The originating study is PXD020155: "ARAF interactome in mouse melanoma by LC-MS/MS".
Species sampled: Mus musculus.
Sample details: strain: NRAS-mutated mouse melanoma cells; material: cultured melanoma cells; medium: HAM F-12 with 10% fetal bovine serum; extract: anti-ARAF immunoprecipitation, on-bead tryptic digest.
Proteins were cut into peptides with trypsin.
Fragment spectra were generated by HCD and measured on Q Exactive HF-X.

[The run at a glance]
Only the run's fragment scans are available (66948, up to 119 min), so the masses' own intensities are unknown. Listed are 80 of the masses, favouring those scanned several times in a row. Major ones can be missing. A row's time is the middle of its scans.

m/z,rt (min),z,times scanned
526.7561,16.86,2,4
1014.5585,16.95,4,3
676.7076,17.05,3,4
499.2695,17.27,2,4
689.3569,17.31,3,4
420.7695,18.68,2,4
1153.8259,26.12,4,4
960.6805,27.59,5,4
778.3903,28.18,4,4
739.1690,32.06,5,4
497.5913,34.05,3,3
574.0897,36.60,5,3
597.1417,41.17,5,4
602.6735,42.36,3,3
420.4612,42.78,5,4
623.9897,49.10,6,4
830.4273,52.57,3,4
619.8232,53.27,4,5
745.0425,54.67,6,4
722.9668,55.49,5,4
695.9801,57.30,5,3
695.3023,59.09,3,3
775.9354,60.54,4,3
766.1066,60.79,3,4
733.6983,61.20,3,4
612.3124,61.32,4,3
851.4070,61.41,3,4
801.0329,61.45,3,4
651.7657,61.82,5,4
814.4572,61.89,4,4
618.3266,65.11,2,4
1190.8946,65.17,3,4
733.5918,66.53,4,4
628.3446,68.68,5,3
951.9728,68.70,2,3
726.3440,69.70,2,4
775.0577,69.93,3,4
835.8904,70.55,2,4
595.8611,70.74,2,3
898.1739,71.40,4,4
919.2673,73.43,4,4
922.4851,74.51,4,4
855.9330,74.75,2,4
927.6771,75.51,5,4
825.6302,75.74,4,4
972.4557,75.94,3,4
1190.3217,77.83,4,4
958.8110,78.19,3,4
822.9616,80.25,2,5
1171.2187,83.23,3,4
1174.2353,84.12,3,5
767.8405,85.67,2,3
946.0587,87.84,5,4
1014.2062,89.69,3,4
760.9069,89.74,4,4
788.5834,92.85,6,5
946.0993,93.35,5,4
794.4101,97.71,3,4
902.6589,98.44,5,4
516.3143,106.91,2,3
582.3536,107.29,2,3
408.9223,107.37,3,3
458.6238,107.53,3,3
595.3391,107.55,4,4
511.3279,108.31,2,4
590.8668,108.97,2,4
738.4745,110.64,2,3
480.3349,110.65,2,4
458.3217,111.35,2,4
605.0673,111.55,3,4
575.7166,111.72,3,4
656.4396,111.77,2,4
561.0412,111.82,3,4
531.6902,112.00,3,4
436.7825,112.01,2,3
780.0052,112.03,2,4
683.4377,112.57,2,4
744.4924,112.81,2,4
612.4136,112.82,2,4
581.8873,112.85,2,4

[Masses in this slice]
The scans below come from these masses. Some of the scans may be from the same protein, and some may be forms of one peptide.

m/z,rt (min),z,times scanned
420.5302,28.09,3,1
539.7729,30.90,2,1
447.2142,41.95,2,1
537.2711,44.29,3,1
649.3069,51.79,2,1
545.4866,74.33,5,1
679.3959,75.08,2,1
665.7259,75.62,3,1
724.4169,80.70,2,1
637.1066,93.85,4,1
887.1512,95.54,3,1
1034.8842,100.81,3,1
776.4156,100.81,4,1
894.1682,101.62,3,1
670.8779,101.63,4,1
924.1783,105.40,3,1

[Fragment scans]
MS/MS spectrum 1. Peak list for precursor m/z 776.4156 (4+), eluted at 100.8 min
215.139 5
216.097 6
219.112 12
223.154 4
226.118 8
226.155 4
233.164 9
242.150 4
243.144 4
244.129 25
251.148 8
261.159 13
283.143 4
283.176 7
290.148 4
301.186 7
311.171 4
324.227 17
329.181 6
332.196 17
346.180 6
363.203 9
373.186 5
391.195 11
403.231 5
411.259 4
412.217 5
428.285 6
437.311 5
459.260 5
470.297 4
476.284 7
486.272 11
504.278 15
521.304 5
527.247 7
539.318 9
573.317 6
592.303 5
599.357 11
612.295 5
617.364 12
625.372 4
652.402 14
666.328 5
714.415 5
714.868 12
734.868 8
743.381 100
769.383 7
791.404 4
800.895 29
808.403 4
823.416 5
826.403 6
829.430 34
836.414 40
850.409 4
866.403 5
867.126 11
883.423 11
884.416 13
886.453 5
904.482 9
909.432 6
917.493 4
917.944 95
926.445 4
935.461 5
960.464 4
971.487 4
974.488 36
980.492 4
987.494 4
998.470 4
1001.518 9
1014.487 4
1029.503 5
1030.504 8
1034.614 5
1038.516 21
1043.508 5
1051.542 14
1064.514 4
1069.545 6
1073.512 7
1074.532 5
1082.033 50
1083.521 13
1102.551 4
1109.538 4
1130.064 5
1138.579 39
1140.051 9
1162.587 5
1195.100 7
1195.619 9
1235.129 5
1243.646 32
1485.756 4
Peaks accounted for: y3 +NGR = 346.180, y10(2+) = 573.317, y13(2+) +PGE = 714.868, y14 +G = 1485.756, y14(2+) = 743.381, y15(2+) +D = 800.895, y16(2+) +A = 836.414, y17(2+) +Y = 917.944, y17(3+) = 612.295, y18(2+) +I = 974.488, y19(2+) +Q = 1038.516, y20(2+) +S = 1082.033, y21(2+) +L = 1138.579, y23(2+) +PI = 1243.646, y23(3+) = 829.430, y24(3+) +L = 867.126, b3 +TAA = 244.129, b4 +F = 391.195, b5 +L = 504.278, b6 +L = 617.364, b7 +P = 714.415, y14-NH3(2+) = 734.868, y17-NH3(2+) = 909.432, y19-H2O(2+) = 1029.503, y20-NH3(2+) = 1073.512, y21-NH3(2+) = 1130.064, y23-NH3(2+) = 1235.129, b3-H2O = 226.118, b4-H2O = 373.186, b5-H2O = 486.272, b6-H2O = 599.357, a4 = 363.203, a5 = 476.284, internal SQ = 216.097, internal AF = 219.112, internal FL-CO = 233.164, internal QI = 242.150, internal FL = 261.159, internal AAF = 290.148, internal LSQ-H2O = 311.171, internal LLP = 324.227, internal LSQ = 329.181, internal AFL = 332.196, internal AAFL = 403.231, internal PILS = 411.259, internal LLPI = 437.311, internal PILSQ = 539.318, internal PILSQI = 652.402
Best match: TAAFLLPILSQIYADGPGEALRAMKENGR, probability 0.99

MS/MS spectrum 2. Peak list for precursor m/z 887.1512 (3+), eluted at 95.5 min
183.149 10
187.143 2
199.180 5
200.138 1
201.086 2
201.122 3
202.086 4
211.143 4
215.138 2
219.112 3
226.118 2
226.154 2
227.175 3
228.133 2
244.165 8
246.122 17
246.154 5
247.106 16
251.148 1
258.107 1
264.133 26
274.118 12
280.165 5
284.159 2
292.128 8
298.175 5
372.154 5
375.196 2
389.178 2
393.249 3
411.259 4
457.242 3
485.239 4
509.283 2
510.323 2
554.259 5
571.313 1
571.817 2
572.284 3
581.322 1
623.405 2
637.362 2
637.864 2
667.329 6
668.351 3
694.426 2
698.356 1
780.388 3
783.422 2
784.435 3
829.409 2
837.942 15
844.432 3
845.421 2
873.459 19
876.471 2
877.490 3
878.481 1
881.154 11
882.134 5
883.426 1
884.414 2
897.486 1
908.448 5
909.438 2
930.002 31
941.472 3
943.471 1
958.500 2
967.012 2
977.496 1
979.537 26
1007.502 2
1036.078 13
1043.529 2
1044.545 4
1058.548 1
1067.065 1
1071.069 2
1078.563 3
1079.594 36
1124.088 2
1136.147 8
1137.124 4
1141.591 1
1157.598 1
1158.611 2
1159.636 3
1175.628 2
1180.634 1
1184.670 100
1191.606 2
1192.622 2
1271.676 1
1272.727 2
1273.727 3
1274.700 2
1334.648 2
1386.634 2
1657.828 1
Peaks accounted for: y2 +AR = 246.154, y3 +E = 375.196, y6 +IYE = 780.388, y7 +Q = 908.448, y8 +V = 1007.502, y9 +A = 1078.563, y14(2+) = 837.942, y15(2+) +A = 873.459, y16(2+) +L = 930.002, y17(2+) +V = 979.537, y18(2+) +L = 1036.078, y19(2+) +S = 1079.594, y20(2+) +I = 1136.147, y21(2+) +P = 1184.670, b2 +QY = 292.128, b3 +P = 389.178, y14-NH3 = 1657.828, y19-NH3(2+) = 1071.069, b2-H2O = 274.118, b3-NH3 = 372.154, b4-NH3 = 485.239, a2 = 264.133, parent-H2O(3+) = 881.154, internal PI-CO = 183.149, internal VQ-CO = 200.138, internal EA = 201.086, internal IS = 201.122, internal PI = 211.143, internal VQ = 228.133, internal PIS-H2O = 280.165, internal PIS = 298.175, internal PISL = 411.259
Best match: QYPISLVLAPTRELAVQIYEEAR, probability 0.99
Likely also present: VLIEHGVQPSVIILLSLFSTPHGAK (3+, m/z 885.85): y5 = 509.283, y8 = 844.432, y10 = 1044.545, b12 = 1272.727

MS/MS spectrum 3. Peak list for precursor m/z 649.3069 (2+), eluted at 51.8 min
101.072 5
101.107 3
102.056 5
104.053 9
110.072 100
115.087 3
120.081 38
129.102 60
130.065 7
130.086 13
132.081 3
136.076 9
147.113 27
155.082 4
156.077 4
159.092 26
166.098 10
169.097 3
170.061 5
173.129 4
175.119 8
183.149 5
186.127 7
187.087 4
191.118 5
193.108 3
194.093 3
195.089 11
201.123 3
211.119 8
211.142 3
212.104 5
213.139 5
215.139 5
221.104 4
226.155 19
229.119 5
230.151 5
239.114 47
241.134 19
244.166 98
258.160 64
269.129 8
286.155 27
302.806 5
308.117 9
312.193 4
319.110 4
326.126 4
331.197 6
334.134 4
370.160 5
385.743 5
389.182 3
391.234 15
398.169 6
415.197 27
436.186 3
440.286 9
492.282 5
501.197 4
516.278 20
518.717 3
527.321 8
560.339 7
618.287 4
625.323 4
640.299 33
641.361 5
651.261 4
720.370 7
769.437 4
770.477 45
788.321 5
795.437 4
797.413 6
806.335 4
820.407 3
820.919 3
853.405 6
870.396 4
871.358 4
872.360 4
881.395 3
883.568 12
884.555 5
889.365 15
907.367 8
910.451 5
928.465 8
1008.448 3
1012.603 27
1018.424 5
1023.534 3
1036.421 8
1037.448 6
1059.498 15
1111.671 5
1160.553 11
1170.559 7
Peaks accounted for: y1 +K = 147.113, y2 +P = 244.166, y3 +F = 391.234, y4 +T = 492.282, y7 +FSA = 797.413, y8 +M = 928.465, y9 +M = 1059.498, y10 +T = 1160.553, b2 +HT = 239.114, b3 +M = 370.160, b4 +M = 501.197, b7 +FSA = 806.335, b8 +T = 907.367, y1-H2O = 129.102, y1-NH3 = 130.086, y2-H2O = 226.155, y8-H2O = 910.451, b2-H2O = 221.104, b7-H2O = 788.321, b8-H2O = 889.365, b9-H2O = 1036.421, b9-H2O(2+) = 518.717, a2 = 211.119, parent-H2O(2+) = 640.299, imm(K) = 101.107, imm(M) = 104.053, imm(H) = 110.072, imm(F) = 120.081
Best match: HTMMFSATFPK, probability 0.99
Likely also present: WVELPITKSPK (2+, m/z 649.38): b2 = 286.155, y3 = 331.197, b3 = 415.197, y5 = 560.339, y7 = 770.477, y9 = 1012.603, y10 = 1111.671

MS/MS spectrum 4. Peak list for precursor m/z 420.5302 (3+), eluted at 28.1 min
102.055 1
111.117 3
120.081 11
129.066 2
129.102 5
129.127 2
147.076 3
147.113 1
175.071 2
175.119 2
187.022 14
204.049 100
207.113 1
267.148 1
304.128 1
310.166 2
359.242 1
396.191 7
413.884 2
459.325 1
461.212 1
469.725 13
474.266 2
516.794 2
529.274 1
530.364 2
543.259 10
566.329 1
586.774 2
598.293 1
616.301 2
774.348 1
Peaks accounted for: y1 +R = 175.119, y6(2+) = 310.166, y8(2+) +GD = 396.191, y9(2+) +F = 469.725, y10(2+) +F = 543.259, y11(2+) +S = 586.774, b2 +SS = 175.071, y8-NH3 = 774.348, y9-NH3(2+) = 461.212, b3-H2O = 304.128, a2 = 147.076, imm(F) = 120.081
Best match: SSFFGDRGSGSR, probability 0.99
Likely also present: ERSGVSLAALKK (3+, m/z 420.25): y1 = 147.113, y4 = 459.325, b5 = 529.274, y5 = 530.364, b6 = 616.301

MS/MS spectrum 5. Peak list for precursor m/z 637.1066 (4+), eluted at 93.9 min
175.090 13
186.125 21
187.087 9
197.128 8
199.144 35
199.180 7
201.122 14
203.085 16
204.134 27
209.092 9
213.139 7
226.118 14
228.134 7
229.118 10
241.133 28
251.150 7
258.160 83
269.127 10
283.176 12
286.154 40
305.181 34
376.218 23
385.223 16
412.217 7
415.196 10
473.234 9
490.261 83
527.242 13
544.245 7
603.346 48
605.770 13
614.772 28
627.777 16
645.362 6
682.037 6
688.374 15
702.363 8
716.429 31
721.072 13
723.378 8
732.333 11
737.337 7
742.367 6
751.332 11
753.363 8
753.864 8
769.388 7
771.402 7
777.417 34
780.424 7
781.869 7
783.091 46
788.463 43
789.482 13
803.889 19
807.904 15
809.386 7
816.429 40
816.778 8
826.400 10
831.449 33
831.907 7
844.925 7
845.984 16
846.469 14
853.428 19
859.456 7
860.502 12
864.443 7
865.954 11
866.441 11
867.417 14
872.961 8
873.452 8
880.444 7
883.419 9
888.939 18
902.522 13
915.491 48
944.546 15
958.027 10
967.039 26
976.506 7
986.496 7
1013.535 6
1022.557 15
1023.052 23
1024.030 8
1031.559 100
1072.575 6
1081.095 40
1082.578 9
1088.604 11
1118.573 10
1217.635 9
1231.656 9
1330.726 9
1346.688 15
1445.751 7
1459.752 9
Peaks accounted for: y2 +GK = 204.134, y3 +T = 305.181, y4 +A = 376.218, y5 +N = 490.261, y6 +L = 603.346, y7 +L = 716.429, y8 +D = 831.449, y9 +L = 944.546, y14(2+) = 788.463, y15(2+) +D = 845.984, y16(2+) +I = 902.522, y17(2+) +E = 967.039, y18(2+) +E = 1031.559, y19(2+) +V = 1081.095, y19(3+) = 721.072, y20(3+) +W = 783.091, b2 +VV = 199.144, b3 +W = 385.223, b15(2+) = 915.491, y2-H2O = 186.125, y5-NH3 = 473.234, y17-H2O(2+) = 958.027, y18-H2O(2+) = 1022.557, y18-NH3(2+) = 1023.052, y19-NH3(2+) = 1072.575, internal VE-CO = 201.122, internal LN = 228.134, internal VE = 229.118, internal VW-CO = 258.160, internal VW = 286.154, internal WVE = 415.196
Best match: VVWVEEIDKRSFLLDLLNATGK, probability 0.50 / VVWVEELDKRSFLLDLLNATGK, probability 0.50
The I/L forms fit the peaks equally well.

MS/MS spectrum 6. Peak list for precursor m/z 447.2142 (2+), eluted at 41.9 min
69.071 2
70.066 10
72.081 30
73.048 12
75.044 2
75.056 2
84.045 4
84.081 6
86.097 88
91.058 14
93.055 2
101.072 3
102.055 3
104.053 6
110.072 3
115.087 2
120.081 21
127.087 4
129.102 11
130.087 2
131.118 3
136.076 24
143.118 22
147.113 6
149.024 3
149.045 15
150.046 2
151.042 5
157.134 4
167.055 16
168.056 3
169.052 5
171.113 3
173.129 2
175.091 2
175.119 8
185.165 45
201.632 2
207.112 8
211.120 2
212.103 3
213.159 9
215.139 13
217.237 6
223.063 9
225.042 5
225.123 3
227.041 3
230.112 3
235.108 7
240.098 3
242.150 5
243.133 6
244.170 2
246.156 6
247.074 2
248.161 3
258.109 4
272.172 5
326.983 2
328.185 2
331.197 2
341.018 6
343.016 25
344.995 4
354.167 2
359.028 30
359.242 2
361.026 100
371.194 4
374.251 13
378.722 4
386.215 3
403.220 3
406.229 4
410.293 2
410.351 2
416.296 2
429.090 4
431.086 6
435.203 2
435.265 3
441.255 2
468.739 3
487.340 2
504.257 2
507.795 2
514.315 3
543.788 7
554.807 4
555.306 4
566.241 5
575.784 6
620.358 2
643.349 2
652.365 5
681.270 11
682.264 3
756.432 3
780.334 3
Peaks accounted for: y1 +R = 175.119, y3 +ME = 435.203, y4 +M = 566.241, y5 +D = 681.270, y6 +V = 780.334, b2 +LV = 213.159, b3 +D = 328.185, a2 = 185.165, imm(V) = 72.081, imm(E-H2O) = 84.045, imm(L/I) = 86.097, imm(E) = 102.055, imm(M) = 104.053
Best match: LVDMMER, probability 0.98

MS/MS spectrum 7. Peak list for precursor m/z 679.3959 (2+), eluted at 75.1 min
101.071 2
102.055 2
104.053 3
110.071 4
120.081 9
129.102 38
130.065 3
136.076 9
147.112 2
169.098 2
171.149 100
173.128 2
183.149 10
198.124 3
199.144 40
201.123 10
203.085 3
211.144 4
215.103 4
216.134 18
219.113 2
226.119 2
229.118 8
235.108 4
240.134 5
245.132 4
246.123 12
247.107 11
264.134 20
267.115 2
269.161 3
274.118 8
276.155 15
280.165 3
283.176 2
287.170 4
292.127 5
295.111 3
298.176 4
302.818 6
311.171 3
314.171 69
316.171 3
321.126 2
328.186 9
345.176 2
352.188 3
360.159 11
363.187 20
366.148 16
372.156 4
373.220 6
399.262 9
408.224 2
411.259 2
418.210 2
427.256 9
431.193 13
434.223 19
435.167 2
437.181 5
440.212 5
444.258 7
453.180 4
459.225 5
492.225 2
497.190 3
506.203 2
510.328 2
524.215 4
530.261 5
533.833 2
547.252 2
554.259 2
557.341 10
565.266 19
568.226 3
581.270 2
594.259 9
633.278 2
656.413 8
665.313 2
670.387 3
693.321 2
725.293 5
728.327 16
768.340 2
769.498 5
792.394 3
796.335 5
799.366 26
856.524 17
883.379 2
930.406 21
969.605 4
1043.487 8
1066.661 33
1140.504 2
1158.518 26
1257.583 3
Peaks accounted for: y3 +PTR = 373.220, y4 +A = 444.258, y5 +L = 557.341, y6 +V = 656.413, y7 +L = 769.498, y8 +S = 856.524, y9 +I = 969.605, y10 +P = 1066.661, y10(2+) = 533.833, b2 +QY = 292.127, b2-H2O = 274.118, b3-NH3 = 372.156, a1 = 101.071, a2 = 264.134, parent-H2O(2+) = 670.387, imm(Y) = 136.076
Best match: QYPISLVLAPTR, probability 0.99
Likely also present: VVDLMAYMASKE (2+, m/z 678.83): b2 = 199.144, y2 = 276.155, b3 = 314.171, y3 = 363.187, b4 = 427.256, y4 = 434.223, y5 = 565.266, y6 = 728.327, b7 = 792.394, y7 = 799.366, y8 = 930.406, y9 = 1043.487, y10 = 1158.518, y11 = 1257.583

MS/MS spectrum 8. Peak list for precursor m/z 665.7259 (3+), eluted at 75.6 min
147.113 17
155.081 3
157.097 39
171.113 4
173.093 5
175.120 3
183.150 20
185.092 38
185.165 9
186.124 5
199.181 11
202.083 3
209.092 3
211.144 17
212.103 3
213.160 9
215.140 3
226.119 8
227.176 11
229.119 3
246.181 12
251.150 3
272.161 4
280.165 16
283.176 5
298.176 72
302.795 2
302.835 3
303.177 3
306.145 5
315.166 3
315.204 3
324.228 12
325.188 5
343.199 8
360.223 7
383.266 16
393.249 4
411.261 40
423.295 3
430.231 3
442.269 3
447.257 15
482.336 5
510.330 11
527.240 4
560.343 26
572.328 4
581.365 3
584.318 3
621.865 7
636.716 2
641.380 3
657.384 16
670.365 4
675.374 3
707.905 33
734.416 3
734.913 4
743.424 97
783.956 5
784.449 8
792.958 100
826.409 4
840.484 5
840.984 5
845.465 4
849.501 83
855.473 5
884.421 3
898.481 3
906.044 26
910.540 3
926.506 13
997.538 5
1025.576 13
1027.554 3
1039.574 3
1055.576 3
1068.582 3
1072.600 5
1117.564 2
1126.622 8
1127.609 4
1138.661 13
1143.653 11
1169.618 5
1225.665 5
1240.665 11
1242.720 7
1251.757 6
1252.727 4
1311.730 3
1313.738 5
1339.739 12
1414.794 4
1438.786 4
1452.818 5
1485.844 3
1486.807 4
Peaks accounted for: y1 +K = 147.113, y2 +V = 246.181, y3 +N = 360.223, y4 +S = 447.257, y5 +I = 560.343, y6 +D = 675.374, y8 +GL = 845.465, y11 +AAR = 1143.653, y11(2+) = 572.328, y12 +V = 1242.720, y12(2+) = 621.865, y13(2+) +A = 657.384, y14 +T = 1414.794, y14(2+) = 707.905, y15 +A = 1485.844, y15(2+) = 743.424, y16(2+) +V = 792.958, y17(2+) +L = 849.501, y18(2+) +I = 906.044, y19(3+) +P = 636.716, b2 +SP = 185.092, b3 +I = 298.176, b4 +L = 411.261, b5 +V = 510.330, b6 +A = 581.365, y3-NH3 = 343.199, y4-NH3 = 430.231, y5-NH3(2+) = 272.161, y10-NH3 = 1055.576, y11-NH3 = 1126.622, y15-H2O(2+) = 734.416, y15-NH3(2+) = 734.913, y16-H2O(2+) = 783.956, y16-NH3(2+) = 784.449, y17-NH3(2+) = 840.984, b3-H2O = 280.165, b4-H2O = 393.249, a2 = 157.097, a4 = 383.266, a5 = 482.336, internal AT-H2O = 155.081, internal VA = 171.113, internal AT = 173.093, internal PI-CO = 183.150, internal LV-CO = 185.165, internal IL-CO = 199.181, internal SN = 202.083, internal PI = 211.144, internal LV = 213.160, internal IL = 227.176, internal LD = 229.119, internal ISN = 315.166, internal PIL = 324.228, internal PILV = 423.295
Best match: SPILVATAVAARGLDISNVK, probability 0.99

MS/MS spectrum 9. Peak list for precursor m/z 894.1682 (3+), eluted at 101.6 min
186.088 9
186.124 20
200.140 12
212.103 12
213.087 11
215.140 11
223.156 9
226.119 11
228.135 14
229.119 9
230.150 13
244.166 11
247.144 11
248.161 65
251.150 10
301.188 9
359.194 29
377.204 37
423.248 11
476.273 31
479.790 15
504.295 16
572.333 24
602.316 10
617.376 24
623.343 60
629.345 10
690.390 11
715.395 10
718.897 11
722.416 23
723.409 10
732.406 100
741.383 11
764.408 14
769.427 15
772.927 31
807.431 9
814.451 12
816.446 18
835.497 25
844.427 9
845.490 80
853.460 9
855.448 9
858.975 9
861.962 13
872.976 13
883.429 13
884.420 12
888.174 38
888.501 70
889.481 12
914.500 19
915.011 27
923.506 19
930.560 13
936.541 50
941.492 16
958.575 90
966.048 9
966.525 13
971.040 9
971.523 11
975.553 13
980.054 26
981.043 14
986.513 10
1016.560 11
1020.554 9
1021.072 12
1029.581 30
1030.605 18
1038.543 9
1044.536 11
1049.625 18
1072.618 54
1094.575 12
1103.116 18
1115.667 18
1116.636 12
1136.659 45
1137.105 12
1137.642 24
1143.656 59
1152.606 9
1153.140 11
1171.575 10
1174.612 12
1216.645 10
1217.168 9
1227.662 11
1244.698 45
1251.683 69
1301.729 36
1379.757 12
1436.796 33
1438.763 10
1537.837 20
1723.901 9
Peaks accounted for: y2 +TK = 248.161, y3 +E = 377.204, y4 +V = 476.273, y5 +F = 623.343, y6 +V = 722.416, y7 +L = 835.497, y8 +T = 936.541, y9 +L = 1049.625, y10 +S = 1136.659, y11 +D = 1251.683, y12 +K = 1379.757, y12(2+) = 690.390, y13 +G = 1436.796, y13(2+) = 718.897, y14 +T = 1537.837, y14(2+) = 769.427, y16(2+) +NA = 861.962, b4 = 504.295, b5 +L = 617.376, b6 +D = 732.406, b7 +L = 845.490, b7(2+) = 423.248, b8 +L = 958.575, b8(2+) = 479.790, b9 +N = 1072.618, b10 +A = 1143.656, b10(2+) = 572.333, b11 +T = 1244.698, b12 +G = 1301.729, b14(2+) +KD = 772.927, b15(2+) +S = 816.446, b16(2+) +L = 872.976, b17(2+) +T = 923.506, b18(2+) +L = 980.054, b19(2+) +V = 1029.581, b20(2+) +F = 1103.116, b22(2+) +VE = 1217.168, y2-H2O = 230.150, y3-H2O = 359.194, y16-NH3(2+) = 853.460, y18-H2O(2+) = 966.048, y18-NH3(2+) = 966.525, b11-NH3 = 1227.662, b14-NH3(2+) = 764.408, b15-H2O(2+) = 807.431, b17-H2O(2+) = 914.500, b17-NH3(2+) = 915.011, b18-H2O(2+) = 971.040, b18-NH3(2+) = 971.523, b19-NH3(2+) = 1021.072, parent-H2O(3+) = 888.174, parent-NH3(3+) = 888.501, internal NA = 186.088, internal GK = 186.124, internal LN-CO = 200.140, internal LT = 215.140, internal LN = 228.135, internal LD = 229.119, internal VF = 247.144
Best match: RSFLLDLLNATGKDSLTLVFVETK, probability 0.99

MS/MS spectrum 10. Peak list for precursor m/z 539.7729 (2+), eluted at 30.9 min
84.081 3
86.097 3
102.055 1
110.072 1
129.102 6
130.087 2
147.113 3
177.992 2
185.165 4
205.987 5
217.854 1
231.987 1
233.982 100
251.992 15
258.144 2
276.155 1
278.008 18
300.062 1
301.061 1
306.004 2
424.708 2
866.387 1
Peaks accounted for: y1 +K = 147.113, y7 = 866.387, y1-H2O = 129.102, y1-NH3 = 130.087, a2 = 185.165, imm(K-NH3) = 84.081, imm(L/I) = 86.097, imm(E) = 102.055
Best match: LVDMMERGK, probability 0.90

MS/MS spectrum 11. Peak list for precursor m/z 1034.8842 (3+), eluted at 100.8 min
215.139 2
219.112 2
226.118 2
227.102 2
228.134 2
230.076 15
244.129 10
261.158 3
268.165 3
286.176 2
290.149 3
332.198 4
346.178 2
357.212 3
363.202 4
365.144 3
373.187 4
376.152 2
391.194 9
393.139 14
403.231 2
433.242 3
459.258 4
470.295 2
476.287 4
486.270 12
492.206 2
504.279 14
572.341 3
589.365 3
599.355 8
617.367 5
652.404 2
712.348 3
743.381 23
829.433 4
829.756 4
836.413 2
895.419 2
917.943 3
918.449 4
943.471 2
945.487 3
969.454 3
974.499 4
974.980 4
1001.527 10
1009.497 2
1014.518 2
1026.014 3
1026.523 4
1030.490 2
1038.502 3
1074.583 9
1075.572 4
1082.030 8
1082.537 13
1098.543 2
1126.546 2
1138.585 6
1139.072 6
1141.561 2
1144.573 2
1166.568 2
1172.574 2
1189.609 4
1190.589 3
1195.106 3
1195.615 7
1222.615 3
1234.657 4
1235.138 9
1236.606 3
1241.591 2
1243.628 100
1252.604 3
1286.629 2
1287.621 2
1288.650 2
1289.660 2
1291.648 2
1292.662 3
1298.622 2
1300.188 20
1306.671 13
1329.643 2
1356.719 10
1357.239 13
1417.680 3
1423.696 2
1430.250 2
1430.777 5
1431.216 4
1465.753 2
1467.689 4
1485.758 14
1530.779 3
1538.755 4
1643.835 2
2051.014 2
Same neutral mass as scan 1, in a different charge state and at about the same time. Shared peaks include that scan's y14(2+), y16(2+), y17(2+), y18(2+), y19(2+), y20(2+), y21(2+) and y23(2+).
Peaks accounted for: y3 +NGR = 346.178, y9 = 1074.583, y14 = 1485.758, y14(2+) = 743.381, y16(2+) +AD = 836.413, y17(2+) +Y = 917.943, y18(2+) +I = 974.499, y19(2+) +Q = 1038.502, y20(2+) +S = 1082.030, y21(2+) +L = 1138.585, y22(2+) +I = 1195.106, y23(2+) +P = 1243.628, y24(2+) +L = 1300.188, y25(2+) +L = 1356.719, y26(2+) +F = 1430.250, y27(2+) +A = 1465.753, b3 +TAA = 244.129, b4 +F = 391.194, b5 +L = 504.279, b6 +L = 617.367, y8-H2O = 943.471, y23-H2O(2+) = 1234.657, y23-NH3(2+) = 1235.138, y24-NH3(2+) = 1291.648, b3-H2O = 226.118, b4-H2O = 373.187, b5-H2O = 486.270, b6-H2O = 599.355, a4 = 363.202, a5 = 476.287, a6 = 589.365, internal AF = 219.112, internal FL = 261.158, internal AAF = 290.149, internal AFL = 332.198, internal AAFL = 403.231, internal PILSQI = 652.404, y17(2+) iso1 = 918.449, y20(2+) iso1 = 1082.537, y22(2+) iso1 = 1195.615
Best match: TAAFLLPILSQIYADGPGEALRAMKENGR, probability 0.99

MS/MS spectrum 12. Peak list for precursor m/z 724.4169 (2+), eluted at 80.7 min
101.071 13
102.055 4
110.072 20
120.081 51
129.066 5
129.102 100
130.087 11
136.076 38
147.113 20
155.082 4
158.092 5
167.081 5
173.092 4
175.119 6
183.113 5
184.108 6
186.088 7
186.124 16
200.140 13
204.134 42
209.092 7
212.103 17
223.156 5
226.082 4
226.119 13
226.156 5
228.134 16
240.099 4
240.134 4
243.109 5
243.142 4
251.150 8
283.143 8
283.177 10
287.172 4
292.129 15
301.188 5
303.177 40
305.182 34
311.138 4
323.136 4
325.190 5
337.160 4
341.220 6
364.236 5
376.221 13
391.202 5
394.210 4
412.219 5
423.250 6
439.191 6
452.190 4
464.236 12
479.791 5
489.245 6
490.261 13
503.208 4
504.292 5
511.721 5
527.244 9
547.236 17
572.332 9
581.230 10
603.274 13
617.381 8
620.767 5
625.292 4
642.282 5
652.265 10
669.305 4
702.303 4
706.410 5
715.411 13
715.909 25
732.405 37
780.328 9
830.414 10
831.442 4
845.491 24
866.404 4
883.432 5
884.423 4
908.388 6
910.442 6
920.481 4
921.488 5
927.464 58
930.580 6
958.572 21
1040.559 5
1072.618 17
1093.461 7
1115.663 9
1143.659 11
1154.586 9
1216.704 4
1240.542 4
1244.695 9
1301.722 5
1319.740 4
Relative to scan 9, this peptide measures about 1232.66 Da lighter. Shared peaks include that scan's b7(2+), b8, b8(2+), b9, b10, b10(2+), b11 and b12. Moved by the same mass: that scan's y13 to 204.134 (y2 here), y14 to 305.182 (y3 here).
Peaks accounted for: y1 +K = 147.113, y2 +G = 204.134, y3 +T = 305.182, y4 +A = 376.221, y5 +N = 490.261, y8 +DLL = 831.442, b3 +RSF = 391.202, b4 +L = 504.292, b5 +L = 617.381, b6 +D = 732.405, b7 +L = 845.491, b7(2+) = 423.250, b8 +L = 958.572, b8(2+) = 479.791, b9 +N = 1072.618, b10 +A = 1143.659, b10(2+) = 572.332, b11 +T = 1244.695, b12 +G = 1301.722, y1-H2O = 129.102, y1-NH3 = 130.087, y2-H2O = 186.124, y3-H2O = 287.172, a8 = 930.580, a10 = 1115.663, a11 = 1216.704, parent-H2O(2+) = 715.411, parent-NH3(2+) = 715.909, internal LLN = 341.220, imm(F) = 120.081
Best match: RSFLLDLLNATGK, probability 0.99

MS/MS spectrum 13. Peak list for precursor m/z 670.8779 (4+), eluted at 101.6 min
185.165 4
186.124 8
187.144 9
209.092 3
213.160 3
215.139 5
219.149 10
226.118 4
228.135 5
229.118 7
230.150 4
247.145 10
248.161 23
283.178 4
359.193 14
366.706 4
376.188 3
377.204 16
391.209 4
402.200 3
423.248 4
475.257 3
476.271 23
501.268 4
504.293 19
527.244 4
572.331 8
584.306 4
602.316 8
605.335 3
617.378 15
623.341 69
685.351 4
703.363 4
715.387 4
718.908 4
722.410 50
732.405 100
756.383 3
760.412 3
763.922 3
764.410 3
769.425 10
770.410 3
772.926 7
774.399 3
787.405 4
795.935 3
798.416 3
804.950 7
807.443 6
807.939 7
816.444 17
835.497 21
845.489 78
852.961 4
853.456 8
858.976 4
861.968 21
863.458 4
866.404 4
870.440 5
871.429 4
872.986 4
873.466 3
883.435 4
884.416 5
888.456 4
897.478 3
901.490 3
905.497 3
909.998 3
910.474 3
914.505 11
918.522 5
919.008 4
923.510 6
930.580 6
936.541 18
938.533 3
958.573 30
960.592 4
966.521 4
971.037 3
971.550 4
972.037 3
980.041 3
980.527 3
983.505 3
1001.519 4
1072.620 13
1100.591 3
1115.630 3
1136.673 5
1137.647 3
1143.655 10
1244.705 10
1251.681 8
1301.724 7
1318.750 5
The same neutral mass as scan 9, in a different charge state and at about the same time. The peaks in common include scan 9's y5, y6, y7, y8, y11, y13(2+), y14(2+) and y16(2+).
Peaks accounted for: y2 +TK = 248.161, y3 +E = 377.204, y4 +V = 476.271, y5 +F = 623.341, y6 +V = 722.410, y7 +L = 835.497, y8 +T = 936.541, y11 +DSL = 1251.681, y13(2+) +GK = 718.908, y14(2+) +T = 769.425, y15(2+) +A = 804.950, y16(2+) +N = 861.968, b3 +RSF = 391.209, b4 +L = 504.293, b5 +L = 617.378, b6 +D = 732.405, b6(2+) = 366.706, b7 +L = 845.489, b7(2+) = 423.248, b8 +L = 958.573, b9 +N = 1072.620, b10 +A = 1143.655, b10(2+) = 572.331, b11 +T = 1244.705, b12 +G = 1301.724, b14(2+) +KD = 772.926, b15(2+) +S = 816.444, b16(2+) +L = 872.986, b17(2+) +T = 923.510, y2-H2O = 230.150, y3-H2O = 359.193, y5-H2O = 605.335, y15-H2O(2+) = 795.935, y16-H2O(2+) = 852.961, y16-NH3(2+) = 853.456, y17-NH3(2+) = 909.998, b14-H2O(2+) = 763.922, b14-NH3(2+) = 764.410, b15-H2O(2+) = 807.443, b17-H2O(2+) = 914.505, b18-H2O(2+) = 971.037, a8 = 930.580, internal LV-CO = 185.165, internal GK = 186.124, internal LT-CO = 187.144, internal LV = 213.160, internal LT = 215.139, internal VF-CO = 219.149, internal LN = 228.135, internal LD = 229.118, internal VF = 247.145, internal FVE = 376.188, internal TGKD = 402.200, internal VFVE = 475.257, b15-H2O(2+) iso1 = 807.939
Best match: RSFLLDLLNATGKDSLTLVFVETK, probability 0.99

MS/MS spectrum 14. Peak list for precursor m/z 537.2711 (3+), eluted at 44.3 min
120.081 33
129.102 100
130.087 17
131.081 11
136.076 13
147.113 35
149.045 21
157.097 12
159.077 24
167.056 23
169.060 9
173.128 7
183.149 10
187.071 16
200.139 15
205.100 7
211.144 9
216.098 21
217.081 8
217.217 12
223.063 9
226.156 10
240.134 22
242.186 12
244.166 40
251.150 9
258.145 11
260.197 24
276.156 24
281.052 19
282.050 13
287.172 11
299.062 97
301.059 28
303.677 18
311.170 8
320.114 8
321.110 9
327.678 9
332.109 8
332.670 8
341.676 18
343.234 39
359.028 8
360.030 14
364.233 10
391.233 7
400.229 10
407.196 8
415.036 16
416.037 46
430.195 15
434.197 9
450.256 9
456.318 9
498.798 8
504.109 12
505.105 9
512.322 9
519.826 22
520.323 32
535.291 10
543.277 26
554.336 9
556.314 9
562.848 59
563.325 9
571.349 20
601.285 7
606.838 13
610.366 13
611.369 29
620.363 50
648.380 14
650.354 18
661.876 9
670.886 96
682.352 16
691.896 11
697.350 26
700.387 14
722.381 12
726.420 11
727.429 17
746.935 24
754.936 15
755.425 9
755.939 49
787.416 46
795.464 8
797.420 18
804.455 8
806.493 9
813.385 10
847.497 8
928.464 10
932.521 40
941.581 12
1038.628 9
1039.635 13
Relative to scan 3, the neutral mass is about 312.19 Da heavier. The peaks in common include that scan's y1, y2, y3, y7 and y8. Moved by the same mass: that scan's b3 to 682.352 (b6 here), b4 to 813.385 (b7 here).
Peaks accounted for: y1 +K = 147.113, y2 +P = 244.166, y3 +F = 391.233, y6 +SAT = 650.354, y7 +F = 797.420, y8 +M = 928.464, b2 +GV = 157.097, b4 +RH = 450.256, b5(2+) +T = 276.156, b6 +M = 682.352, b6(2+) = 341.676, b7 +M = 813.385, b7(2+) = 407.196, y1-NH3 = 130.087, y2-H2O = 226.156, b6-H2O(2+) = 332.670, b11-H2O(2+) = 601.285, a2 = 129.102, imm(F) = 120.081
Best match: GVRHTMMFSATFPK, probability 0.99

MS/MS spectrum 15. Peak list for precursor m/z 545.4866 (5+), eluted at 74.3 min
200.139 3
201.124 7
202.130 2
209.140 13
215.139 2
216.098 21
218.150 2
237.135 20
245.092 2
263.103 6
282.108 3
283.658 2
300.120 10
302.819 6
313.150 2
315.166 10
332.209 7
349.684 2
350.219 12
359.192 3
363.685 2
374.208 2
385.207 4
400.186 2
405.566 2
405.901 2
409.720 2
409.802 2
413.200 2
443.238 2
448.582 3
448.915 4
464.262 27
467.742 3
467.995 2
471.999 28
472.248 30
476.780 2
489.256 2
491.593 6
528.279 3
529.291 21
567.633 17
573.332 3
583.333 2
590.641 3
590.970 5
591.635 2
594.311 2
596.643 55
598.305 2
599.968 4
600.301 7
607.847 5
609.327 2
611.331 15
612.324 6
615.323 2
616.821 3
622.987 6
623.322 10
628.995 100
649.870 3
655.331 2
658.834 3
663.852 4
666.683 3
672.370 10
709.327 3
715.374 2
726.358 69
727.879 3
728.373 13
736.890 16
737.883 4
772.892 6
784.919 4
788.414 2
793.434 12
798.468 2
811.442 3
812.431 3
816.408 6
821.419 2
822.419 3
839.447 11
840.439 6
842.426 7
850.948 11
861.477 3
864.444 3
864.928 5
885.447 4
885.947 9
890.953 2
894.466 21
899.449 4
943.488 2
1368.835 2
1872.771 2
Peaks accounted for: y8(2+) = 476.780, y10(2+) +YV = 607.847, y10(3+) = 405.566, y11(2+) +E = 672.370, y11(3+) = 448.582, y12(2+) +E = 736.890, y12(3+) = 491.593, y13(2+) +I = 793.434, y13(3+) = 529.291, y14(2+) +D = 850.948, y14(3+) = 567.633, y15(2+) +S = 894.466, y15(3+) = 596.643, y16(3+) +P = 628.995, y17(3+) +L = 666.683, b2 +HV = 237.135, b3 +I = 350.219, b4 +N = 464.262, b5 +F = 611.331, b6 +D = 726.358, b6(2+) = 363.685, b7 +L = 839.447, y7-NH3 = 798.468, y11-NH3(2+) = 663.852, y12-H2O(2+) = 727.879, y12-NH3(2+) = 728.373, y13-NH3(2+) = 784.919, y14-NH3(2+) = 842.426, y15-NH3(2+) = 885.947, b3-H2O = 332.209, b5-NH3 = 594.311, b6-NH3 = 709.327, b7-NH3 = 822.419, a2 = 209.140, a5 = 583.333, a7 = 811.442, internal FD = 263.103, internal PSD-H2O = 282.108, internal PSD = 300.120, y10(3+) iso1 = 405.901, y11(3+) iso1 = 448.915
Best match: HVINFDLPSDIEEYVHRIGRTGR, probability 0.99

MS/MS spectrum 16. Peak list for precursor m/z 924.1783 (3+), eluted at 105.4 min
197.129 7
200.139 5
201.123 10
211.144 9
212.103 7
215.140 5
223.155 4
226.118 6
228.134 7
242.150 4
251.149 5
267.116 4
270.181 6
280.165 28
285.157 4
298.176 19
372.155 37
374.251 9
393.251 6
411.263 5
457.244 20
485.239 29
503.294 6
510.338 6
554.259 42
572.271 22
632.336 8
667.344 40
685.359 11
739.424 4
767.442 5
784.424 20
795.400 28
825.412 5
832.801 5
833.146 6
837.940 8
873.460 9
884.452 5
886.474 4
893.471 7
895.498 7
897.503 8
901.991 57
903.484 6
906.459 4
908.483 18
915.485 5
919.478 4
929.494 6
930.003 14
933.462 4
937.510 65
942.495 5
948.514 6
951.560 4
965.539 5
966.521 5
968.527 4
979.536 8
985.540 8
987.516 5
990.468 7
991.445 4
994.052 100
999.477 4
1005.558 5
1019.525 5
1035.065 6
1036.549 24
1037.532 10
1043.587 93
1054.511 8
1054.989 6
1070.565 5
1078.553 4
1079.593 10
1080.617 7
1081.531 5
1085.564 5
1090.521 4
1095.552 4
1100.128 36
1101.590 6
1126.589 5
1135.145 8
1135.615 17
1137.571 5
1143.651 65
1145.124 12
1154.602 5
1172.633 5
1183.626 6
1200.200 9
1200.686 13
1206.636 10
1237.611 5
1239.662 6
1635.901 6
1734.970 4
Peaks accounted for: y3 +ARK = 374.251, y4 +E = 503.294, y5 +E = 632.336, y6 +Y = 795.400, y7 +I = 908.483, y8 +Q = 1036.549, y9 +V = 1135.615, y10 +A = 1206.636, y15(2+) = 901.991, y16(2+) +A = 937.510, y17(2+) +L = 994.052, y18(2+) +V = 1043.587, y19(2+) +L = 1100.128, y20(2+) +S = 1143.651, b3 +[Gln->pyro-Glu]-QYP = 372.155, b4 +I = 485.239, b5 +S = 572.271, b6 +L = 685.359, b7 +V = 784.424, b8 +L = 897.503, b15 = 1635.901, b16 +V = 1734.970, y15-NH3(2+) = 893.471, y17-NH3(2+) = 985.540, y18-NH3(2+) = 1035.065, b5-H2O = 554.259, b6-H2O = 667.344, a4 = 457.244, internal VQ-CO = 200.139, internal IS = 201.123, internal PI = 211.144, internal VQ = 228.134, internal QI = 242.150, internal PIS-H2O = 280.165, internal PIS = 298.176, internal PISL = 411.263
Best match: [Gln->pyro-Glu]-QYPISLVLAPTRELAVQIYEEARK, probability 0.99

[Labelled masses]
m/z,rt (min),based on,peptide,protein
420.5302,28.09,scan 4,SSFFGDRGSGSR,Ddx3x
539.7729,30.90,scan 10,LVDMMERGK,Ddx3x (or a close relative)
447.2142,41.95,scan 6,LVDMMER,Ddx3x (or a close relative)
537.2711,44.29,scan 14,GVRHTMMFSATFPK,Ddx3x (or a close relative)
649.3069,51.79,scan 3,HTMMFSATFPK,Ddx3x (or a close relative)
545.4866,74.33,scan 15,HVINFDLPSDIEEYVHRIGRTGR,Ddx3x (or a close relative)
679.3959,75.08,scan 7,QYPISLVLAPTR,Ddx3x (or a close relative)
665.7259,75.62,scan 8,SPILVATAVAARGLDISNVK,Ddx3x (or a close relative)
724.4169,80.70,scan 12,RSFLLDLLNATGK,Ddx3x (or a close relative)
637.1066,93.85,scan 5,VVWVEEIDKRSFLLDLLNATGK (I or L uncertain),Ddx3x (or a close relative)
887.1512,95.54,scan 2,QYPISLVLAPTRELAVQIYEEAR,Ddx3x (or a close relative)
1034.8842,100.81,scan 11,TAAFLLPILSQIYADGPGEALRAMKENGR,Ddx3x
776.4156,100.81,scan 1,TAAFLLPILSQIYADGPGEALRAMKENGR,Ddx3x
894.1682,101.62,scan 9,RSFLLDLLNATGKDSLTLVFVETK,Ddx3x (or a close relative)
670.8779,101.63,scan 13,RSFLLDLLNATGKDSLTLVFVETK,Ddx3x (or a close relative)
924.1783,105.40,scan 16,[Gln->pyro-Glu]-QYPISLVLAPTRELAVQIYEEARK,Ddx3x (or a close relative)

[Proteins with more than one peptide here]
- Scans 1, 2, 3, 4, 5, 6, 7, 8, 9, 10, 11, 12, 13, 14, 15 and 16: 14 peptides of ATP-dependent RNA helicase DDX3X (Ddx3x, Q62167). These scans cover residues 82-93, 231-259, 265-288, 327-335, 374-387, 419-451 and 492-534 of its 662 residues. 12 of the peptides could also come from a close relative.